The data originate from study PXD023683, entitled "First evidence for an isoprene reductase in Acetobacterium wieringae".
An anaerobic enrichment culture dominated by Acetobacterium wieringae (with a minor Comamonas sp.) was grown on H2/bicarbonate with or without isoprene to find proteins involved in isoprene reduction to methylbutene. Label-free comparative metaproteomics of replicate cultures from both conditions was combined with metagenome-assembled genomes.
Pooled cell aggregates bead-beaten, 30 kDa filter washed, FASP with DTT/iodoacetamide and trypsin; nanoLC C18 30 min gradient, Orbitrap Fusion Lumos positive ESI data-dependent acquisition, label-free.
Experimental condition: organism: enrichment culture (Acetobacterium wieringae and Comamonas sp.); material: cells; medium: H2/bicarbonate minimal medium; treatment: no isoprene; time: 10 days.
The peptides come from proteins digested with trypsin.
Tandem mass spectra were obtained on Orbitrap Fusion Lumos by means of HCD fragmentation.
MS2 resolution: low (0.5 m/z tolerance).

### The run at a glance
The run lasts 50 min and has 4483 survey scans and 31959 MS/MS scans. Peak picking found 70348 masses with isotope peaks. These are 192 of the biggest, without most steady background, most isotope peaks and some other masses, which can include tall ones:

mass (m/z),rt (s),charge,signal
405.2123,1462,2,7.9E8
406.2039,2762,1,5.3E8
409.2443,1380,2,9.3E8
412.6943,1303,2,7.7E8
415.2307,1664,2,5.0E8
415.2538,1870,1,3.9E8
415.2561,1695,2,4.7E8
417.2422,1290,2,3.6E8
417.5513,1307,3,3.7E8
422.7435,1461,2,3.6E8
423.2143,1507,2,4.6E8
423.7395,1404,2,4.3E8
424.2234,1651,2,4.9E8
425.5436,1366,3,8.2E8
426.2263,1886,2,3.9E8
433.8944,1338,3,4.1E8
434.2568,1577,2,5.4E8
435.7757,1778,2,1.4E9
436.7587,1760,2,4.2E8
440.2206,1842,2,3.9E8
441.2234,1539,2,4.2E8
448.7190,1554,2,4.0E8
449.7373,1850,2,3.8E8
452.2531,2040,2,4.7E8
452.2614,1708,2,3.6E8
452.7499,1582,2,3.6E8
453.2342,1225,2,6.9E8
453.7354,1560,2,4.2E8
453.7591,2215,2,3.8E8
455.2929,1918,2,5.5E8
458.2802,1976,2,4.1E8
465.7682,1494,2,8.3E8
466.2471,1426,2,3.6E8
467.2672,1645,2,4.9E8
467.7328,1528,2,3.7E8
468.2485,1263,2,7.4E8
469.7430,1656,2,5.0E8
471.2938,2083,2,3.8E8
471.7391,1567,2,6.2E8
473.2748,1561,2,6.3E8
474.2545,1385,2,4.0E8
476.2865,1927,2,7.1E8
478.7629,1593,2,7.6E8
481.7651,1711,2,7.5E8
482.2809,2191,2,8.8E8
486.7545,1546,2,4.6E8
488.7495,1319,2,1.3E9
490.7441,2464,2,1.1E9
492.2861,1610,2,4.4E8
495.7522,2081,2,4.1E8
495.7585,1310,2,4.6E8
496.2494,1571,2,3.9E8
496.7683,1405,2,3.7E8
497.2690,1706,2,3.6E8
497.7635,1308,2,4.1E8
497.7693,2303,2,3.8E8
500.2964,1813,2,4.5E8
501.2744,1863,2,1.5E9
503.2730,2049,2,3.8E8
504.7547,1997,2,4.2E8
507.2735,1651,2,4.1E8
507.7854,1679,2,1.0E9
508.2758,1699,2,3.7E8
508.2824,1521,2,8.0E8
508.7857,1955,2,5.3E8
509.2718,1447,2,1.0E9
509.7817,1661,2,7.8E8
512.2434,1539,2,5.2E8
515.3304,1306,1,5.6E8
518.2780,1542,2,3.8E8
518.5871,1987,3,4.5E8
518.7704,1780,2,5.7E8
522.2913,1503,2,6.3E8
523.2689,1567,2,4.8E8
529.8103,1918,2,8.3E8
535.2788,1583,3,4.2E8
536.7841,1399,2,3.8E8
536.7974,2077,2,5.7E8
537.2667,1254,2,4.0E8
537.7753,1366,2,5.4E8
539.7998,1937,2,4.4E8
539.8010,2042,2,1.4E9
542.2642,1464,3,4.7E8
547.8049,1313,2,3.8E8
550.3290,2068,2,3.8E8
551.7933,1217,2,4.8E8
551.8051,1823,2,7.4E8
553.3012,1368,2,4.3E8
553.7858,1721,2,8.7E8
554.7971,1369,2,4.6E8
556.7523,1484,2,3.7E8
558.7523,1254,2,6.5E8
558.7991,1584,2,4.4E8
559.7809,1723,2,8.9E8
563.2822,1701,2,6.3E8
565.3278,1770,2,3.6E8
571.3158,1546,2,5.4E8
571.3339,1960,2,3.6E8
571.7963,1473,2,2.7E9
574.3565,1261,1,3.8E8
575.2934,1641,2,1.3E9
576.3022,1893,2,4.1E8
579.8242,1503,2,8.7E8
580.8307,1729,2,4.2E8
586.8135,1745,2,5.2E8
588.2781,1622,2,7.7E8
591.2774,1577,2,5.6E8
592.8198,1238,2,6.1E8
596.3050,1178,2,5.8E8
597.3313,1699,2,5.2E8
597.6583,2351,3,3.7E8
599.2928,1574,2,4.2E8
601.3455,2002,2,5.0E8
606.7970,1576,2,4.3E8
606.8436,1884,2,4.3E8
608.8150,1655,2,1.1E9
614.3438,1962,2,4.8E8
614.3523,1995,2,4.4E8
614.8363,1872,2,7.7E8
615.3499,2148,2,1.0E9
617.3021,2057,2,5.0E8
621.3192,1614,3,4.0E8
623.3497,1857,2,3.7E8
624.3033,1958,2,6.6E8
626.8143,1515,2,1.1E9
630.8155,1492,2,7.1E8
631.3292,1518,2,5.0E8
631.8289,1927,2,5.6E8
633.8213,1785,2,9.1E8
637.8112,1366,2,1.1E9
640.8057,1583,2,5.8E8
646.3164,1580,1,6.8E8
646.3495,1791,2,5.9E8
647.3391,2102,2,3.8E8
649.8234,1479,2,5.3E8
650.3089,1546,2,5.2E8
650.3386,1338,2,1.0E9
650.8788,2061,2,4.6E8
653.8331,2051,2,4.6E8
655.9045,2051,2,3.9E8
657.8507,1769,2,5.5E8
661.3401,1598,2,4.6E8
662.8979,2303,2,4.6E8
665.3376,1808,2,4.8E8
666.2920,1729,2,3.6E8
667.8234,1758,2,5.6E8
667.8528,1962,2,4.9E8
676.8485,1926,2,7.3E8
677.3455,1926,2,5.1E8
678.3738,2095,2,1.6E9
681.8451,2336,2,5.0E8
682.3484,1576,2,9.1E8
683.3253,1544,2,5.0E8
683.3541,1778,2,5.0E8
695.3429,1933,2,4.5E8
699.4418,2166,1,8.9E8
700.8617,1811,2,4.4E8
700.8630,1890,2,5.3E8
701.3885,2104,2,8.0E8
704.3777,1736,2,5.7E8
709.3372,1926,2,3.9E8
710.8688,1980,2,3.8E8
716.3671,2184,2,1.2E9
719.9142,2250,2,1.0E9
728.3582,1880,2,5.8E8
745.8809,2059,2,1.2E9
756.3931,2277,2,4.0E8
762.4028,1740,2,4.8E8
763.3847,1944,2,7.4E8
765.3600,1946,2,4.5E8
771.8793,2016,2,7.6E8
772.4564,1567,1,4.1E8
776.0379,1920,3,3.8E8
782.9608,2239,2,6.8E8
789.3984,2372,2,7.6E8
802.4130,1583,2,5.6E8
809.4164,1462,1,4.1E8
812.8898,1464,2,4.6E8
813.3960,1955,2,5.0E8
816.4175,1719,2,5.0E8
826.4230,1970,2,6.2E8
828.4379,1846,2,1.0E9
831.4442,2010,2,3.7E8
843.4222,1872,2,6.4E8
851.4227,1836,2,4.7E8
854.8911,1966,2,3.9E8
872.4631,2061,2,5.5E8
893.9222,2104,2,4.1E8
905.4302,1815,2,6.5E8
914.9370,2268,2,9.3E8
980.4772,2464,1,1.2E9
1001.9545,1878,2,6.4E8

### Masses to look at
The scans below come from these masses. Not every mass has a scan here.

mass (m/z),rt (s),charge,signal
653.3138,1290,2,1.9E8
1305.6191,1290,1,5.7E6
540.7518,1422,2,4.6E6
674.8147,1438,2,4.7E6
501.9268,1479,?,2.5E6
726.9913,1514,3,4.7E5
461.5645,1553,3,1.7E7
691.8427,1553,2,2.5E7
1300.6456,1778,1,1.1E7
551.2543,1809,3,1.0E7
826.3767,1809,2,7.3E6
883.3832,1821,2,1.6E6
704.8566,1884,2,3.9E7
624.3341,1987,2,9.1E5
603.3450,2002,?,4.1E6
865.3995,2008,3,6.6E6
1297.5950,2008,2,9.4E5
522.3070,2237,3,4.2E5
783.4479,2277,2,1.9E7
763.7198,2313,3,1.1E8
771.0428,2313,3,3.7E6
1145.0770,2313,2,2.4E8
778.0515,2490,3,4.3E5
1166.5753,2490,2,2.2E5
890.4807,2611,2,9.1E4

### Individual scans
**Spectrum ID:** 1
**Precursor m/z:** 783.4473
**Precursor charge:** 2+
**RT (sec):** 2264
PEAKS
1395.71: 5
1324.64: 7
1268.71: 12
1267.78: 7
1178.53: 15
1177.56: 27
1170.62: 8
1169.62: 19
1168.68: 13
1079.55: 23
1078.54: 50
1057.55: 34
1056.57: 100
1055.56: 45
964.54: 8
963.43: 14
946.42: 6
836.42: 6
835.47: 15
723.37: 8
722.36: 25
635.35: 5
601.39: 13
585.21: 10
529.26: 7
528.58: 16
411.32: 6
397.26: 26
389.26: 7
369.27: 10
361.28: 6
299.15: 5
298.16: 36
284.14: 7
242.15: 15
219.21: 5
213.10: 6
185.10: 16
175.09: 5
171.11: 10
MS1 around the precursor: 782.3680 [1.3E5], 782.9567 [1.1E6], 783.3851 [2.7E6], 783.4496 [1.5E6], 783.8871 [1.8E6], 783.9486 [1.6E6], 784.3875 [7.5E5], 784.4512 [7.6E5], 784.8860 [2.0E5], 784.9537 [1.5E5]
Fragment assignments: y1 175.09, b2 185.10, b3 298.16, a4 369.27, b4 397.26, y9++ 528.58, y10++ 585.21, y5 601.39, y9 1056.57, y9 13C 1057.55, y10 1169.62, y10 13C 1170.62, y11 1268.71
Match: ALIVLPENN(deam)EAIIR (0.70); alternatively ALIVLPEN(deam)NEAIIR (0.15)
Same sequence; the site is what is uncertain.

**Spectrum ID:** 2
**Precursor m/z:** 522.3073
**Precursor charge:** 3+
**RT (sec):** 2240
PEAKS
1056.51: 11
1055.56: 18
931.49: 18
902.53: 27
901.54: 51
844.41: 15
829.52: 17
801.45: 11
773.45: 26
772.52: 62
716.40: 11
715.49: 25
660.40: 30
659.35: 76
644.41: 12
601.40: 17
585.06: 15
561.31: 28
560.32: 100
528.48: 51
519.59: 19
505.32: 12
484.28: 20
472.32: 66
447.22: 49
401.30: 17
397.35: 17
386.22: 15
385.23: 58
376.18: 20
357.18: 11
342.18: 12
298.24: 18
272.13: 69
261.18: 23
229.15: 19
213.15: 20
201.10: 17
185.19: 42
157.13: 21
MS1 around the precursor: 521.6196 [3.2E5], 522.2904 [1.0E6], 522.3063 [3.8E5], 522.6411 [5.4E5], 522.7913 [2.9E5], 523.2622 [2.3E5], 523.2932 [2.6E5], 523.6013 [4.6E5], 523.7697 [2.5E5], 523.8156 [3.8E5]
Fragment assignments: a2 or y1-H2O 157.13, b2 185.19, y3++ 201.10, b3 298.24, b4 397.35, y3 401.30, y4 472.32, y9++ 528.48, y10++ 585.06, y5 601.40, y6 715.49, y6 13C 716.40, y7 829.52, y9 1055.56, y9 13C 1056.51
Match: ALIVLPENNEAIIR (0.99)

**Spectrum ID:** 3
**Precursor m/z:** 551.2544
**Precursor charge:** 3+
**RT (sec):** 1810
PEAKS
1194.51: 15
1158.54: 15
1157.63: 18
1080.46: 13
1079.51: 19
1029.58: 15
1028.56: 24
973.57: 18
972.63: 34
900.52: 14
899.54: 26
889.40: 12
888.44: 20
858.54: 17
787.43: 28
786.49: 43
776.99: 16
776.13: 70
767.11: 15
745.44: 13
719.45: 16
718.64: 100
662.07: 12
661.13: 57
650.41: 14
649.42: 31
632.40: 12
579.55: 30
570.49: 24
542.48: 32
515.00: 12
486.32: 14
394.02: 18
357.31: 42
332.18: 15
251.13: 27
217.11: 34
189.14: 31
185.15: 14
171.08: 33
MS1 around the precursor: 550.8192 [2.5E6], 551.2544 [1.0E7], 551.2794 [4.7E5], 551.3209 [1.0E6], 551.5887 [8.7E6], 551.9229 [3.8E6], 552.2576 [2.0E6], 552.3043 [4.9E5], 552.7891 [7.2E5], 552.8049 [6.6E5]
Fragment assignments: a2 189.14, b2 217.11, b3 332.18, y3 357.31, y6++ 394.02, y4 486.32, y8++ 515.00, y9-H2O++ 570.49, y9++ 579.55, y5-NH3 632.40, y5 649.42, y5 13C 650.41, y10++ 661.13, y11++ 718.64, y12-H2O++ 767.11, y12++ 776.13, y6 786.49, y6 13C 787.43, y7 899.54, y7 13C 900.52, y8 1028.56, y8 13C 1029.58, y9 1157.63, y9 13C 1158.54
Match: TDDYEELHYEPIK (0.99)

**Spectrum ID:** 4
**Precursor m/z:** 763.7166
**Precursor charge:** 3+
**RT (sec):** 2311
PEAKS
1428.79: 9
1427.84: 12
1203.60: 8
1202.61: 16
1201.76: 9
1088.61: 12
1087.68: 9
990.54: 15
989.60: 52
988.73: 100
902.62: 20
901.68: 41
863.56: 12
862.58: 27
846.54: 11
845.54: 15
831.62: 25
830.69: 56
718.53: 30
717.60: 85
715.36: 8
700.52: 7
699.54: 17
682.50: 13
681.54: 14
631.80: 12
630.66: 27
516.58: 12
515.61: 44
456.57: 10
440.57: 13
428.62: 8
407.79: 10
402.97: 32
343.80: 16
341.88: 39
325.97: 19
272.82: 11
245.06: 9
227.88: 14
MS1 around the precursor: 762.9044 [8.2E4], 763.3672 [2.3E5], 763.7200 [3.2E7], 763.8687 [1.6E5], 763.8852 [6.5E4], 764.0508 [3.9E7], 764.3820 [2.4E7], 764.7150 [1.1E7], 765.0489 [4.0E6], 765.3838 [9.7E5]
Fragment assignments: a5 428.62, b5 456.57, y5 515.61, y5 13C 516.58, y6 630.66, y6 13C 631.80, b7-H2O 681.54, b7 699.54, y7 717.60, y7 13C 718.53, y8 830.69, y8 13C 831.62, b8-NH3 845.54, b8 862.58, b8 13C 863.56, y9 901.68, y9 13C 902.62, y10 988.73, y10 13C 989.60, y11 1087.68, b10 1088.61, y12 1201.76, b11 1202.61, b11 13C 1203.60, y14 1427.84, y14 13C 1428.79
Match: EAAALNEYPENVSALSDLGIGR (0.99)

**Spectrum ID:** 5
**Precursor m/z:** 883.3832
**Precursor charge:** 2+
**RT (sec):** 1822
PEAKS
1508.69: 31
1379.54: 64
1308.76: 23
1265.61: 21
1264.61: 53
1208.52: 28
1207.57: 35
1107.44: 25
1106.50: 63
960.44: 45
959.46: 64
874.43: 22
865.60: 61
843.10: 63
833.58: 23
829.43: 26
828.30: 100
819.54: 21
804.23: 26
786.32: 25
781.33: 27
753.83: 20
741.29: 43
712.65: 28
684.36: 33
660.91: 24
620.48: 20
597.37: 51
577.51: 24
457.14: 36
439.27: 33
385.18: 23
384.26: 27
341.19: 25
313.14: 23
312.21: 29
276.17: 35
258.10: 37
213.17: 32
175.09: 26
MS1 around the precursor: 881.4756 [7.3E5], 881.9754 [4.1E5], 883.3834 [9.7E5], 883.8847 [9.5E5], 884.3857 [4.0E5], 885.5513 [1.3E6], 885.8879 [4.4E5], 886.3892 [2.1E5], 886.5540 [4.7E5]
Fragment assignments: b3 258.10, y2 276.17, y3 439.27, y5 597.37, y6 684.36, y7 741.29, y15++ 804.23, y8 828.30, y8 13C 829.43, precursor-H2O++ 874.43, y9 959.46, y9 13C 960.44, y10 1106.50, y10 13C 1107.44, y11 1207.57, y11 13C 1208.52, y12 1264.61, y12 13C 1265.61, y13 1379.54, y14 1508.69
Match: TGVEDGTFMSGSSAYEK (0.99)

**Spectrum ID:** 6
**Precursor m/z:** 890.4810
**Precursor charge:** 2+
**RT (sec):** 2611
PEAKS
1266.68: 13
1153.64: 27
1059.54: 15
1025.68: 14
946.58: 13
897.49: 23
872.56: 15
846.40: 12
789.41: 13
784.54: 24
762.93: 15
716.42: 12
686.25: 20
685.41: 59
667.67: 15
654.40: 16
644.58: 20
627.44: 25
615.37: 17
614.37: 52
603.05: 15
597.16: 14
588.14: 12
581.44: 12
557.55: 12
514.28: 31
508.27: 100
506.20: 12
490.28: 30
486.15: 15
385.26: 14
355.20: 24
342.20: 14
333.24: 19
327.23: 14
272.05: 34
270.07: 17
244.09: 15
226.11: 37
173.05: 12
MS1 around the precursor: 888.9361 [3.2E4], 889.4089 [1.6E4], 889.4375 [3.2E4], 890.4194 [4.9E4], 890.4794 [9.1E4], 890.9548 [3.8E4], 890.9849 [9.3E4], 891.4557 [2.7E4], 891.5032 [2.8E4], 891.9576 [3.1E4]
Fragment assignments: b1 173.05, a2 244.09, b2 272.05, b3 385.26, b4 514.28, y5 614.37, y5 13C 615.37, b5 627.44, y6 685.41, y6 13C 686.25, y7 784.54, y8 897.49, y9 1025.68, y10 1153.64, y11 1266.68
Match: (carb)-EVIELQQLVAPEVNR (0.90)

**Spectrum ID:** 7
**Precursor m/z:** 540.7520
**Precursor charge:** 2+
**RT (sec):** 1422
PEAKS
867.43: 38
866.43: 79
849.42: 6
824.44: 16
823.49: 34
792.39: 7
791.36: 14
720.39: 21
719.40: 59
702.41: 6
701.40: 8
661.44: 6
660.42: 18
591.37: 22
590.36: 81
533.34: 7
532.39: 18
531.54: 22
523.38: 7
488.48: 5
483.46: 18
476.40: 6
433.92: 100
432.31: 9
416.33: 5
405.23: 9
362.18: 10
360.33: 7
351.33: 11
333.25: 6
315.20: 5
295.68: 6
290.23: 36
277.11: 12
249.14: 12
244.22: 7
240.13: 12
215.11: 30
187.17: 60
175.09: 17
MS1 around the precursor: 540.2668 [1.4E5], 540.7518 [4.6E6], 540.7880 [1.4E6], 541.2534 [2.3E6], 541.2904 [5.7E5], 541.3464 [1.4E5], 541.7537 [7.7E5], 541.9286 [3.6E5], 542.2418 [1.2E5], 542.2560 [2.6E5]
Fragment assignments: y1 175.09, a2 187.17, b2 215.11, y2 290.23, y5++ 295.68, y6-H2O++ 351.33, y6++ 360.33, b3 362.18, y3 405.23, y7++ 433.92, y8++ 483.46, y5 590.36, y5 13C 591.37, y6-H2O 701.40, y6 719.40, y6 13C 720.39, b7 791.36, b7 13C 792.39, y7-NH3 849.42, y7 866.43, y7 13C 867.43
Match: DVFEGKDDR (0.99)

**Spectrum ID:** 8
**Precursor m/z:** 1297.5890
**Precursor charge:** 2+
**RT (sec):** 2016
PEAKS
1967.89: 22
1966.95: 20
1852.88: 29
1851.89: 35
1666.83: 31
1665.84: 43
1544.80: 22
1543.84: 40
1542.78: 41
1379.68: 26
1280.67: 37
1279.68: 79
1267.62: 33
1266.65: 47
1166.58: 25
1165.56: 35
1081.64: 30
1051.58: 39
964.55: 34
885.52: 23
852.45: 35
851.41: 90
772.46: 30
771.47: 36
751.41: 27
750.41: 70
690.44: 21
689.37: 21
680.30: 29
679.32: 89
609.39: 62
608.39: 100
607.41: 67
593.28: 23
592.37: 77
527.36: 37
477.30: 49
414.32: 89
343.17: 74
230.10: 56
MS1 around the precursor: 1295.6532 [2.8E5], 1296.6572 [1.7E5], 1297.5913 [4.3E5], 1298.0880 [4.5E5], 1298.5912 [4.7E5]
Fragment assignments: b2 230.10, b3 343.17, b4 414.32, y5 477.30, b5 527.36, y6 592.37, y6 13C 593.28, y7 679.32, y7 13C 680.30, y14++ 690.44, y8 750.41, y8 13C 751.41, y9 851.41, y9 13C 852.45, y10 964.55, y11 1051.58, y12 1165.56, y12 13C 1166.58, y13 1266.65, y13 13C 1267.62, y14 1379.68, y17 1665.84, y17 13C 1666.83, y19 1851.89, y19 13C 1852.88, y20 1966.95, y20 13C 1967.89
Match: DNIALTDGEGNDLTNSLTASN(deam)GGESK (0.98)

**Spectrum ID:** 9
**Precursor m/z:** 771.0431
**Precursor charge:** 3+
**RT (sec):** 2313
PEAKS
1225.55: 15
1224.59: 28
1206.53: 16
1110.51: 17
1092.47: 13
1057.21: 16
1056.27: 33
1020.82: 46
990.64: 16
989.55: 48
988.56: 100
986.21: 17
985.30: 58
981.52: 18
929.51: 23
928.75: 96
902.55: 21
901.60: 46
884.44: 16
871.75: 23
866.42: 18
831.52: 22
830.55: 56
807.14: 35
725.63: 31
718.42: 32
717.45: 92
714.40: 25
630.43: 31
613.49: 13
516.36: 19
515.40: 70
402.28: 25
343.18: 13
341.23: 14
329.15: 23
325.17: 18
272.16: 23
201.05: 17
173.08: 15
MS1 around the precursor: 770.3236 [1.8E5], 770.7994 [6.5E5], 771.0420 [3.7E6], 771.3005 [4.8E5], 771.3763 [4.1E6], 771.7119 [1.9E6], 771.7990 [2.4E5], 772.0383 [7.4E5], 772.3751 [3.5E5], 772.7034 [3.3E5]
Relative to scan 4, the neutral mass is about 21.98 Da heavier. The peaks in common include scan 4's y5, y6, y7, y8, y9 and y10. Moved by the same mass: scan 4's b8 to 884.44, b10 to 1110.51, b11 to 1224.59.
Fragment assignments: a2 or y3++ 173.08, b2 201.05, b3 272.16, b4-H2O 325.17, b4 343.18, y4 402.28, y5 515.40, y5 13C 516.36, y6 630.43, y14++ 714.40, y7 717.45, y7 13C 718.42, y8 830.55, y8 13C 831.52, b8-H2O 866.42, y16++ 871.75, b8 884.44, y9 901.60, y9 13C 902.55, y17++ 928.75, b9 981.52, y18++ 985.30, y10 988.56, y10 13C 989.55, y19++ 1020.82, y20++ 1056.27, b10-H2O 1092.47, b10 1110.51, b11-H2O 1206.53, b11 1224.59, b11 13C 1225.55
Match: EAAALNEYPENVSALSDLGIGR with a sodium ion in place of a proton (+21.982 Da); the site is not settled (0.90)

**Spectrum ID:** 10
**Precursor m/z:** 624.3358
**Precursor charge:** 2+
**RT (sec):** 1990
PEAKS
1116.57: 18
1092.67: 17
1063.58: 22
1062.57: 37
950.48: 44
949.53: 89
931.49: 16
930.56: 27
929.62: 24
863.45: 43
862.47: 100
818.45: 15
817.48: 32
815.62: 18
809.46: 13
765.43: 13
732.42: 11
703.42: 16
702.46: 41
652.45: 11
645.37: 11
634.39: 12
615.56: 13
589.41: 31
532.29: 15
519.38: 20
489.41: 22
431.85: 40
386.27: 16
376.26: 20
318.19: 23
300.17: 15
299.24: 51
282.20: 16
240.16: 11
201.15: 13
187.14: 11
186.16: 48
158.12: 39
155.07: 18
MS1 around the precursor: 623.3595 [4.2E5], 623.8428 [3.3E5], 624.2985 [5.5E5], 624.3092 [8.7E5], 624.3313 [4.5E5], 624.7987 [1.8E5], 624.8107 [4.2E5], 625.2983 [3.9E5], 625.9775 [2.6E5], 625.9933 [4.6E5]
Fragment assignments: b2 155.07, b3 318.19, y3 376.26, y4 489.41, precursor-H2O++ 615.56, y6 702.46, y6 13C 703.42, y7 815.62, y8 930.56, y8 13C 931.49
Match: GPYN(deam)LNVLTQK (0.60); alternatively GPYNLN(deam)VLTQK (0.05)
Same sequence; the site is what is uncertain.

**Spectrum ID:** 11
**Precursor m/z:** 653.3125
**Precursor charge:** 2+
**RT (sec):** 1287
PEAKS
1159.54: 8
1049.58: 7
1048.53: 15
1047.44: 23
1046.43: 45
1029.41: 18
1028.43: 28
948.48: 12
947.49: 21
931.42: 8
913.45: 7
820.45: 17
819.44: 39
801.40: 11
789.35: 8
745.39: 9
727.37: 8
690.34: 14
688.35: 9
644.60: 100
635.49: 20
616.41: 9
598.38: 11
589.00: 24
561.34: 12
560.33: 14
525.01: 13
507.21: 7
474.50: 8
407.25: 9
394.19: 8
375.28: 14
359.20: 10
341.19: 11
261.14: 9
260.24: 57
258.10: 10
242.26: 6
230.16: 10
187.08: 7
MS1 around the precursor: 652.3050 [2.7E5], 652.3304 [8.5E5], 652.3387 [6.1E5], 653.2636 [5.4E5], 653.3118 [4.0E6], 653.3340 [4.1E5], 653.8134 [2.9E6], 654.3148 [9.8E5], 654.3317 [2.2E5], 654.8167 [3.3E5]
Fragment assignments: b2 187.08, a3 230.16, y2-H2O 242.26, b3 258.10, y2 260.24, b4-H2O 341.19, b4 359.20, y3 375.28, y8++ 474.50, y9++ 525.01, y10++ 560.33, y5 561.34, y11++ 589.00, b6-H2O 598.38, b6 616.41, precursor-H2O++ 644.60, y6 690.34, b7-H2O 727.37, b7 745.39, y7-H2O 801.40, y7 819.44, y7 13C 820.45, b9-H2O 913.45, b9 931.42, y8 947.49, y8 13C 948.48, b10-H2O 1028.43, b10 1046.43, b10 13C 1047.44, y9 1048.53, y9 13C 1049.58
Match: EGATKEEADDIK (0.99)

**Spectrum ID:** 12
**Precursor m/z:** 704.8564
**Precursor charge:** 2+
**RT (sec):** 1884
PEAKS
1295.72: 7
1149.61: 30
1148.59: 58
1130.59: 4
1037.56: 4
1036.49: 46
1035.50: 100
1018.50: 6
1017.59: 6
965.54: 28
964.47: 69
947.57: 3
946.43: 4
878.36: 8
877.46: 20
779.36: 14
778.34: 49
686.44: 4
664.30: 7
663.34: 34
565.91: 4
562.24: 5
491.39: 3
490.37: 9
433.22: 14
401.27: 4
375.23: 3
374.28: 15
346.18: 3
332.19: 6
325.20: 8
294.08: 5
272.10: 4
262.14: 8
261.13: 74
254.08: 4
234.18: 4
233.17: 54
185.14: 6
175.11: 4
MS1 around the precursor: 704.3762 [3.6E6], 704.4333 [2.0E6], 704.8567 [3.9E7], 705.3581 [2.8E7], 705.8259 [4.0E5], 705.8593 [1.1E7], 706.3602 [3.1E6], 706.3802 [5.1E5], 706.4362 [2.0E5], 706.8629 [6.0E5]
Fragment assignments: y1 175.11, a2 233.17, b2 261.13, y2-NH3 272.10, y6++ 332.19, y3 346.18, b3 374.28, b3 13C 375.23, y4 433.22, y5 562.24, y11-H2O++ 565.91, y6 663.34, y6 13C 664.30, y7 778.34, y7 13C 779.36, y8 877.46, y8 13C 878.36, y9-H2O 946.43, y9-H2O 13C 947.57, y9 964.47, y9 13C 965.54, y10-H2O 1017.59, y10 1035.50, y10 13C 1036.49, y11-H2O 1130.59, y11 1148.59, y11 13C 1149.61, y12 1295.72
Match: IFIASVDTESGNR (0.99)

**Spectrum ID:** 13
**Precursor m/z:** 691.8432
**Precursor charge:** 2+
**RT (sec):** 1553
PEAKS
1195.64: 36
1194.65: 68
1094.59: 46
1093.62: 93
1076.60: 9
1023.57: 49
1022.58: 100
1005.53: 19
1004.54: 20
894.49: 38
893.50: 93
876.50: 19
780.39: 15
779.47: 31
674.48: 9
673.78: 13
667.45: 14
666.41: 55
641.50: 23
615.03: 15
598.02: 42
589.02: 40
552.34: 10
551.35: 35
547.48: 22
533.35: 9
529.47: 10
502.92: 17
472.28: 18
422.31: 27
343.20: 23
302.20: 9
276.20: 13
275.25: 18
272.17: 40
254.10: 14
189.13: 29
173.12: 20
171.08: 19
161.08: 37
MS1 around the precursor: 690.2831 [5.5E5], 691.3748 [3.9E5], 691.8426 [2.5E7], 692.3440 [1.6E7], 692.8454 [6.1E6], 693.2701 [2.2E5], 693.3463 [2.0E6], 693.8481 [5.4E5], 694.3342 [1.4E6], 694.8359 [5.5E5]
Fragment assignments: a2 161.08, b2-H2O 171.08, b2 189.13, b3-H2O 272.17, y2 275.25, b4-H2O 343.20, y3 422.31, b5-H2O 472.28, y8-H2O++ 502.92, y4-H2O 533.35, y9++ 547.48, y4 551.35, y4 13C 552.34, y10++ 598.02, y11++ 641.50, y5 666.41, y5 13C 667.45, y6 779.47, y6 13C 780.39, y7-NH3 876.50, y7 893.50, y7 13C 894.49, y8-H2O 1004.54, y8 1022.58, y8 13C 1023.57, y9-NH3 1076.60, y9 1093.62, y9 13C 1094.59, y10 1194.65, y10 13C 1195.64
Match: TSTAENIDEFKK (0.99)

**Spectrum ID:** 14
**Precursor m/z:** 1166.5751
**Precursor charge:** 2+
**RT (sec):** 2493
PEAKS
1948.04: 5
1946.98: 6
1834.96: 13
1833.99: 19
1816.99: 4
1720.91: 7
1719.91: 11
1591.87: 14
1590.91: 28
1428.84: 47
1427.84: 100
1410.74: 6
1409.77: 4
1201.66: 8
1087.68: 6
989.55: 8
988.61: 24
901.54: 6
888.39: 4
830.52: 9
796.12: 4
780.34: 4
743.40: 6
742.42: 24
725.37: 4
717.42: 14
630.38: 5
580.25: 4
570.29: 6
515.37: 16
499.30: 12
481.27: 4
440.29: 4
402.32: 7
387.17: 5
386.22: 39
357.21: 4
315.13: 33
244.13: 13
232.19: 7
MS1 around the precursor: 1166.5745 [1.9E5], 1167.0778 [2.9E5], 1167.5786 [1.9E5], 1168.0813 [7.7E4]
Compared with scan 4, the neutral mass is about 43.01 Da heavier. Recurring here: scan 4's y6, y7, y8, y9, y10, y11, y12 and y14. Shifted by that mass: scan 4's b5 to 499.30, b7 to 742.42.
Fragment assignments: y2 232.19, b2 244.13, b3 315.13, b4 386.22, b4 13C 387.17, y4 402.32, b5-H2O 481.27, b5 499.30, y5 515.37, y6 630.38, y7 717.42, b7-NH3 725.37, b7 742.42, b7 13C 743.40, y15++ 796.12, y8 830.52, b8-NH3 888.39, y9 901.54, y10 988.61, y10 13C 989.55, y11 1087.68, y12 1201.66, y14-H2O 1409.77, y14-NH3 1410.74, y14 1427.84, y14 13C 1428.84, y15 1590.91, y15 13C 1591.87, y16 1719.91, y16 13C 1720.91, y17-NH3 1816.99, y17 1833.99, y17 13C 1834.96, y18 1946.98, y18 13C 1948.04
Match: (carb)-EAAALNEYPENVSALSDLGIGR (0.90)

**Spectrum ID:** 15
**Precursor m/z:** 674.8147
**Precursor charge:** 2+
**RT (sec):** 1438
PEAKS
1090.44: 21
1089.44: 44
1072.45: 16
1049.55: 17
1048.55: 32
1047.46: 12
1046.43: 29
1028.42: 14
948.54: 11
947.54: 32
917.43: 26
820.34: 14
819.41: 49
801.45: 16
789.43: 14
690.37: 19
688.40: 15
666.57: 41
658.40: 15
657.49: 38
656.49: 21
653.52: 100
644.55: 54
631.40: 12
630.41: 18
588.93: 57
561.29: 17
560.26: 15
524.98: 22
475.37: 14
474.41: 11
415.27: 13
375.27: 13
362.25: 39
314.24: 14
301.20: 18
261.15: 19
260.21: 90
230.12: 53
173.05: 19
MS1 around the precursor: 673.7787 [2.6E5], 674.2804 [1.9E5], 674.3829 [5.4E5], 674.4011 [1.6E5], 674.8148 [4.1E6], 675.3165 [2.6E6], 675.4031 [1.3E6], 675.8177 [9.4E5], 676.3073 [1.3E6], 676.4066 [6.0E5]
Compared with scan 11, the neutral mass is about 43.00 Da heavier. Shared peaks include that scan's y6, y7, y8, y8++, y9, y9++, y10++ and y11++. Moved by the same mass: scan 11's b2 to 230.12, b3 to 301.20, b10 to 1089.44.
Fragment assignments: b1 173.05, b2 230.12, y2 260.21, b3 301.20, y3 375.27, y8++ 474.41, y9++ 524.98, y10++ 560.26, y5 561.29, y11++ 588.93, y6 690.37, y7-H2O 801.45, y7 819.41, y7 13C 820.34, y8 947.54, y8 13C 948.54, y9 1048.55, y9 13C 1049.55, b10-NH3 1072.45, b10 1089.44, b10 13C 1090.44
Match: (carb)-EGATKEEADDIK (0.90)

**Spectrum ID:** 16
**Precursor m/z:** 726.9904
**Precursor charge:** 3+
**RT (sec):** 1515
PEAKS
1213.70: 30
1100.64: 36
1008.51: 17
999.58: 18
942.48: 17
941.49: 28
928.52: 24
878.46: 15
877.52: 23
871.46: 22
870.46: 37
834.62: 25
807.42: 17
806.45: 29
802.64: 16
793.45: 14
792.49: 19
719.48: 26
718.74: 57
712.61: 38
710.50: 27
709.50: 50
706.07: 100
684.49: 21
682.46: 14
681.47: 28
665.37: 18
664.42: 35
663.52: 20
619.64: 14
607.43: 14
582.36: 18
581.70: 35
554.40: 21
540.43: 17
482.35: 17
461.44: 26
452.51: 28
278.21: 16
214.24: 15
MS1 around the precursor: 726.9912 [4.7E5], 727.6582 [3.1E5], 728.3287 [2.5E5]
Fragment assignments: y2 278.21, b7++ 461.44, b9++ 554.40, b5 664.42, b5 13C 665.37, b13++ 712.61, b6 792.49, y15-H2O++ 806.45, b15++ 834.62, y8 870.46, y8 13C 871.46, y9 941.49, y9 13C 942.48, y18-H2O++ 999.58
Match: YRETNKEGEMAGGPM(ox)YAMK (0.80); alternatively YRETNKEGEMAGGPMYAM(ox)K (0.15)
Same sequence; the site is what is uncertain.

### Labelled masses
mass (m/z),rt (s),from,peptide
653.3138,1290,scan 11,EGATKEEADDIK
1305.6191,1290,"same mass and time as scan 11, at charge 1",EGATKEEADDIK
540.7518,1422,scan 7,DVFEGKDDR
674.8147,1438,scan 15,(carb)-EGATKEEADDIK
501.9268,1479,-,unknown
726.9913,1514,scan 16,YRETNKEGEMAGGPM(ox)YAMK (site uncertain)
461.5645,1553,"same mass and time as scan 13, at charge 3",TSTAENIDEFKK
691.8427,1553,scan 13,TSTAENIDEFKK
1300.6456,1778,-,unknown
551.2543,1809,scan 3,TDDYEELHYEPIK
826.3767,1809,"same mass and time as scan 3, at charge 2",TDDYEELHYEPIK
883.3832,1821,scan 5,TGVEDGTFMSGSSAYEK
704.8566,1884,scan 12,IFIASVDTESGNR
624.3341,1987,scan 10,GPYN(deam)LNVLTQK (uncertain)
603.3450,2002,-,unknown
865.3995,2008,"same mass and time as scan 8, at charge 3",DNIALTDGEGNDLTNSLTASN(deam)GGESK
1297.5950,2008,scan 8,DNIALTDGEGNDLTNSLTASN(deam)GGESK
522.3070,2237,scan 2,ALIVLPENNEAIIR
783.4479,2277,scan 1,ALIVLPENN(deam)EAIIR (site uncertain)
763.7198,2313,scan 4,EAAALNEYPENVSALSDLGIGR
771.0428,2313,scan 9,"EAAALNEYPENVSALSDLGIGR, carrying a sodium ion in place of a proton (+21.982 Da) at an undetermined site"
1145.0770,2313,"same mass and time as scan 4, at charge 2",EAAALNEYPENVSALSDLGIGR
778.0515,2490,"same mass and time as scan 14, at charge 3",(carb)-EAAALNEYPENVSALSDLGIGR
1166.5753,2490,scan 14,(carb)-EAAALNEYPENVSALSDLGIGR
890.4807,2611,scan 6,(carb)-EVIELQQLVAPEVNR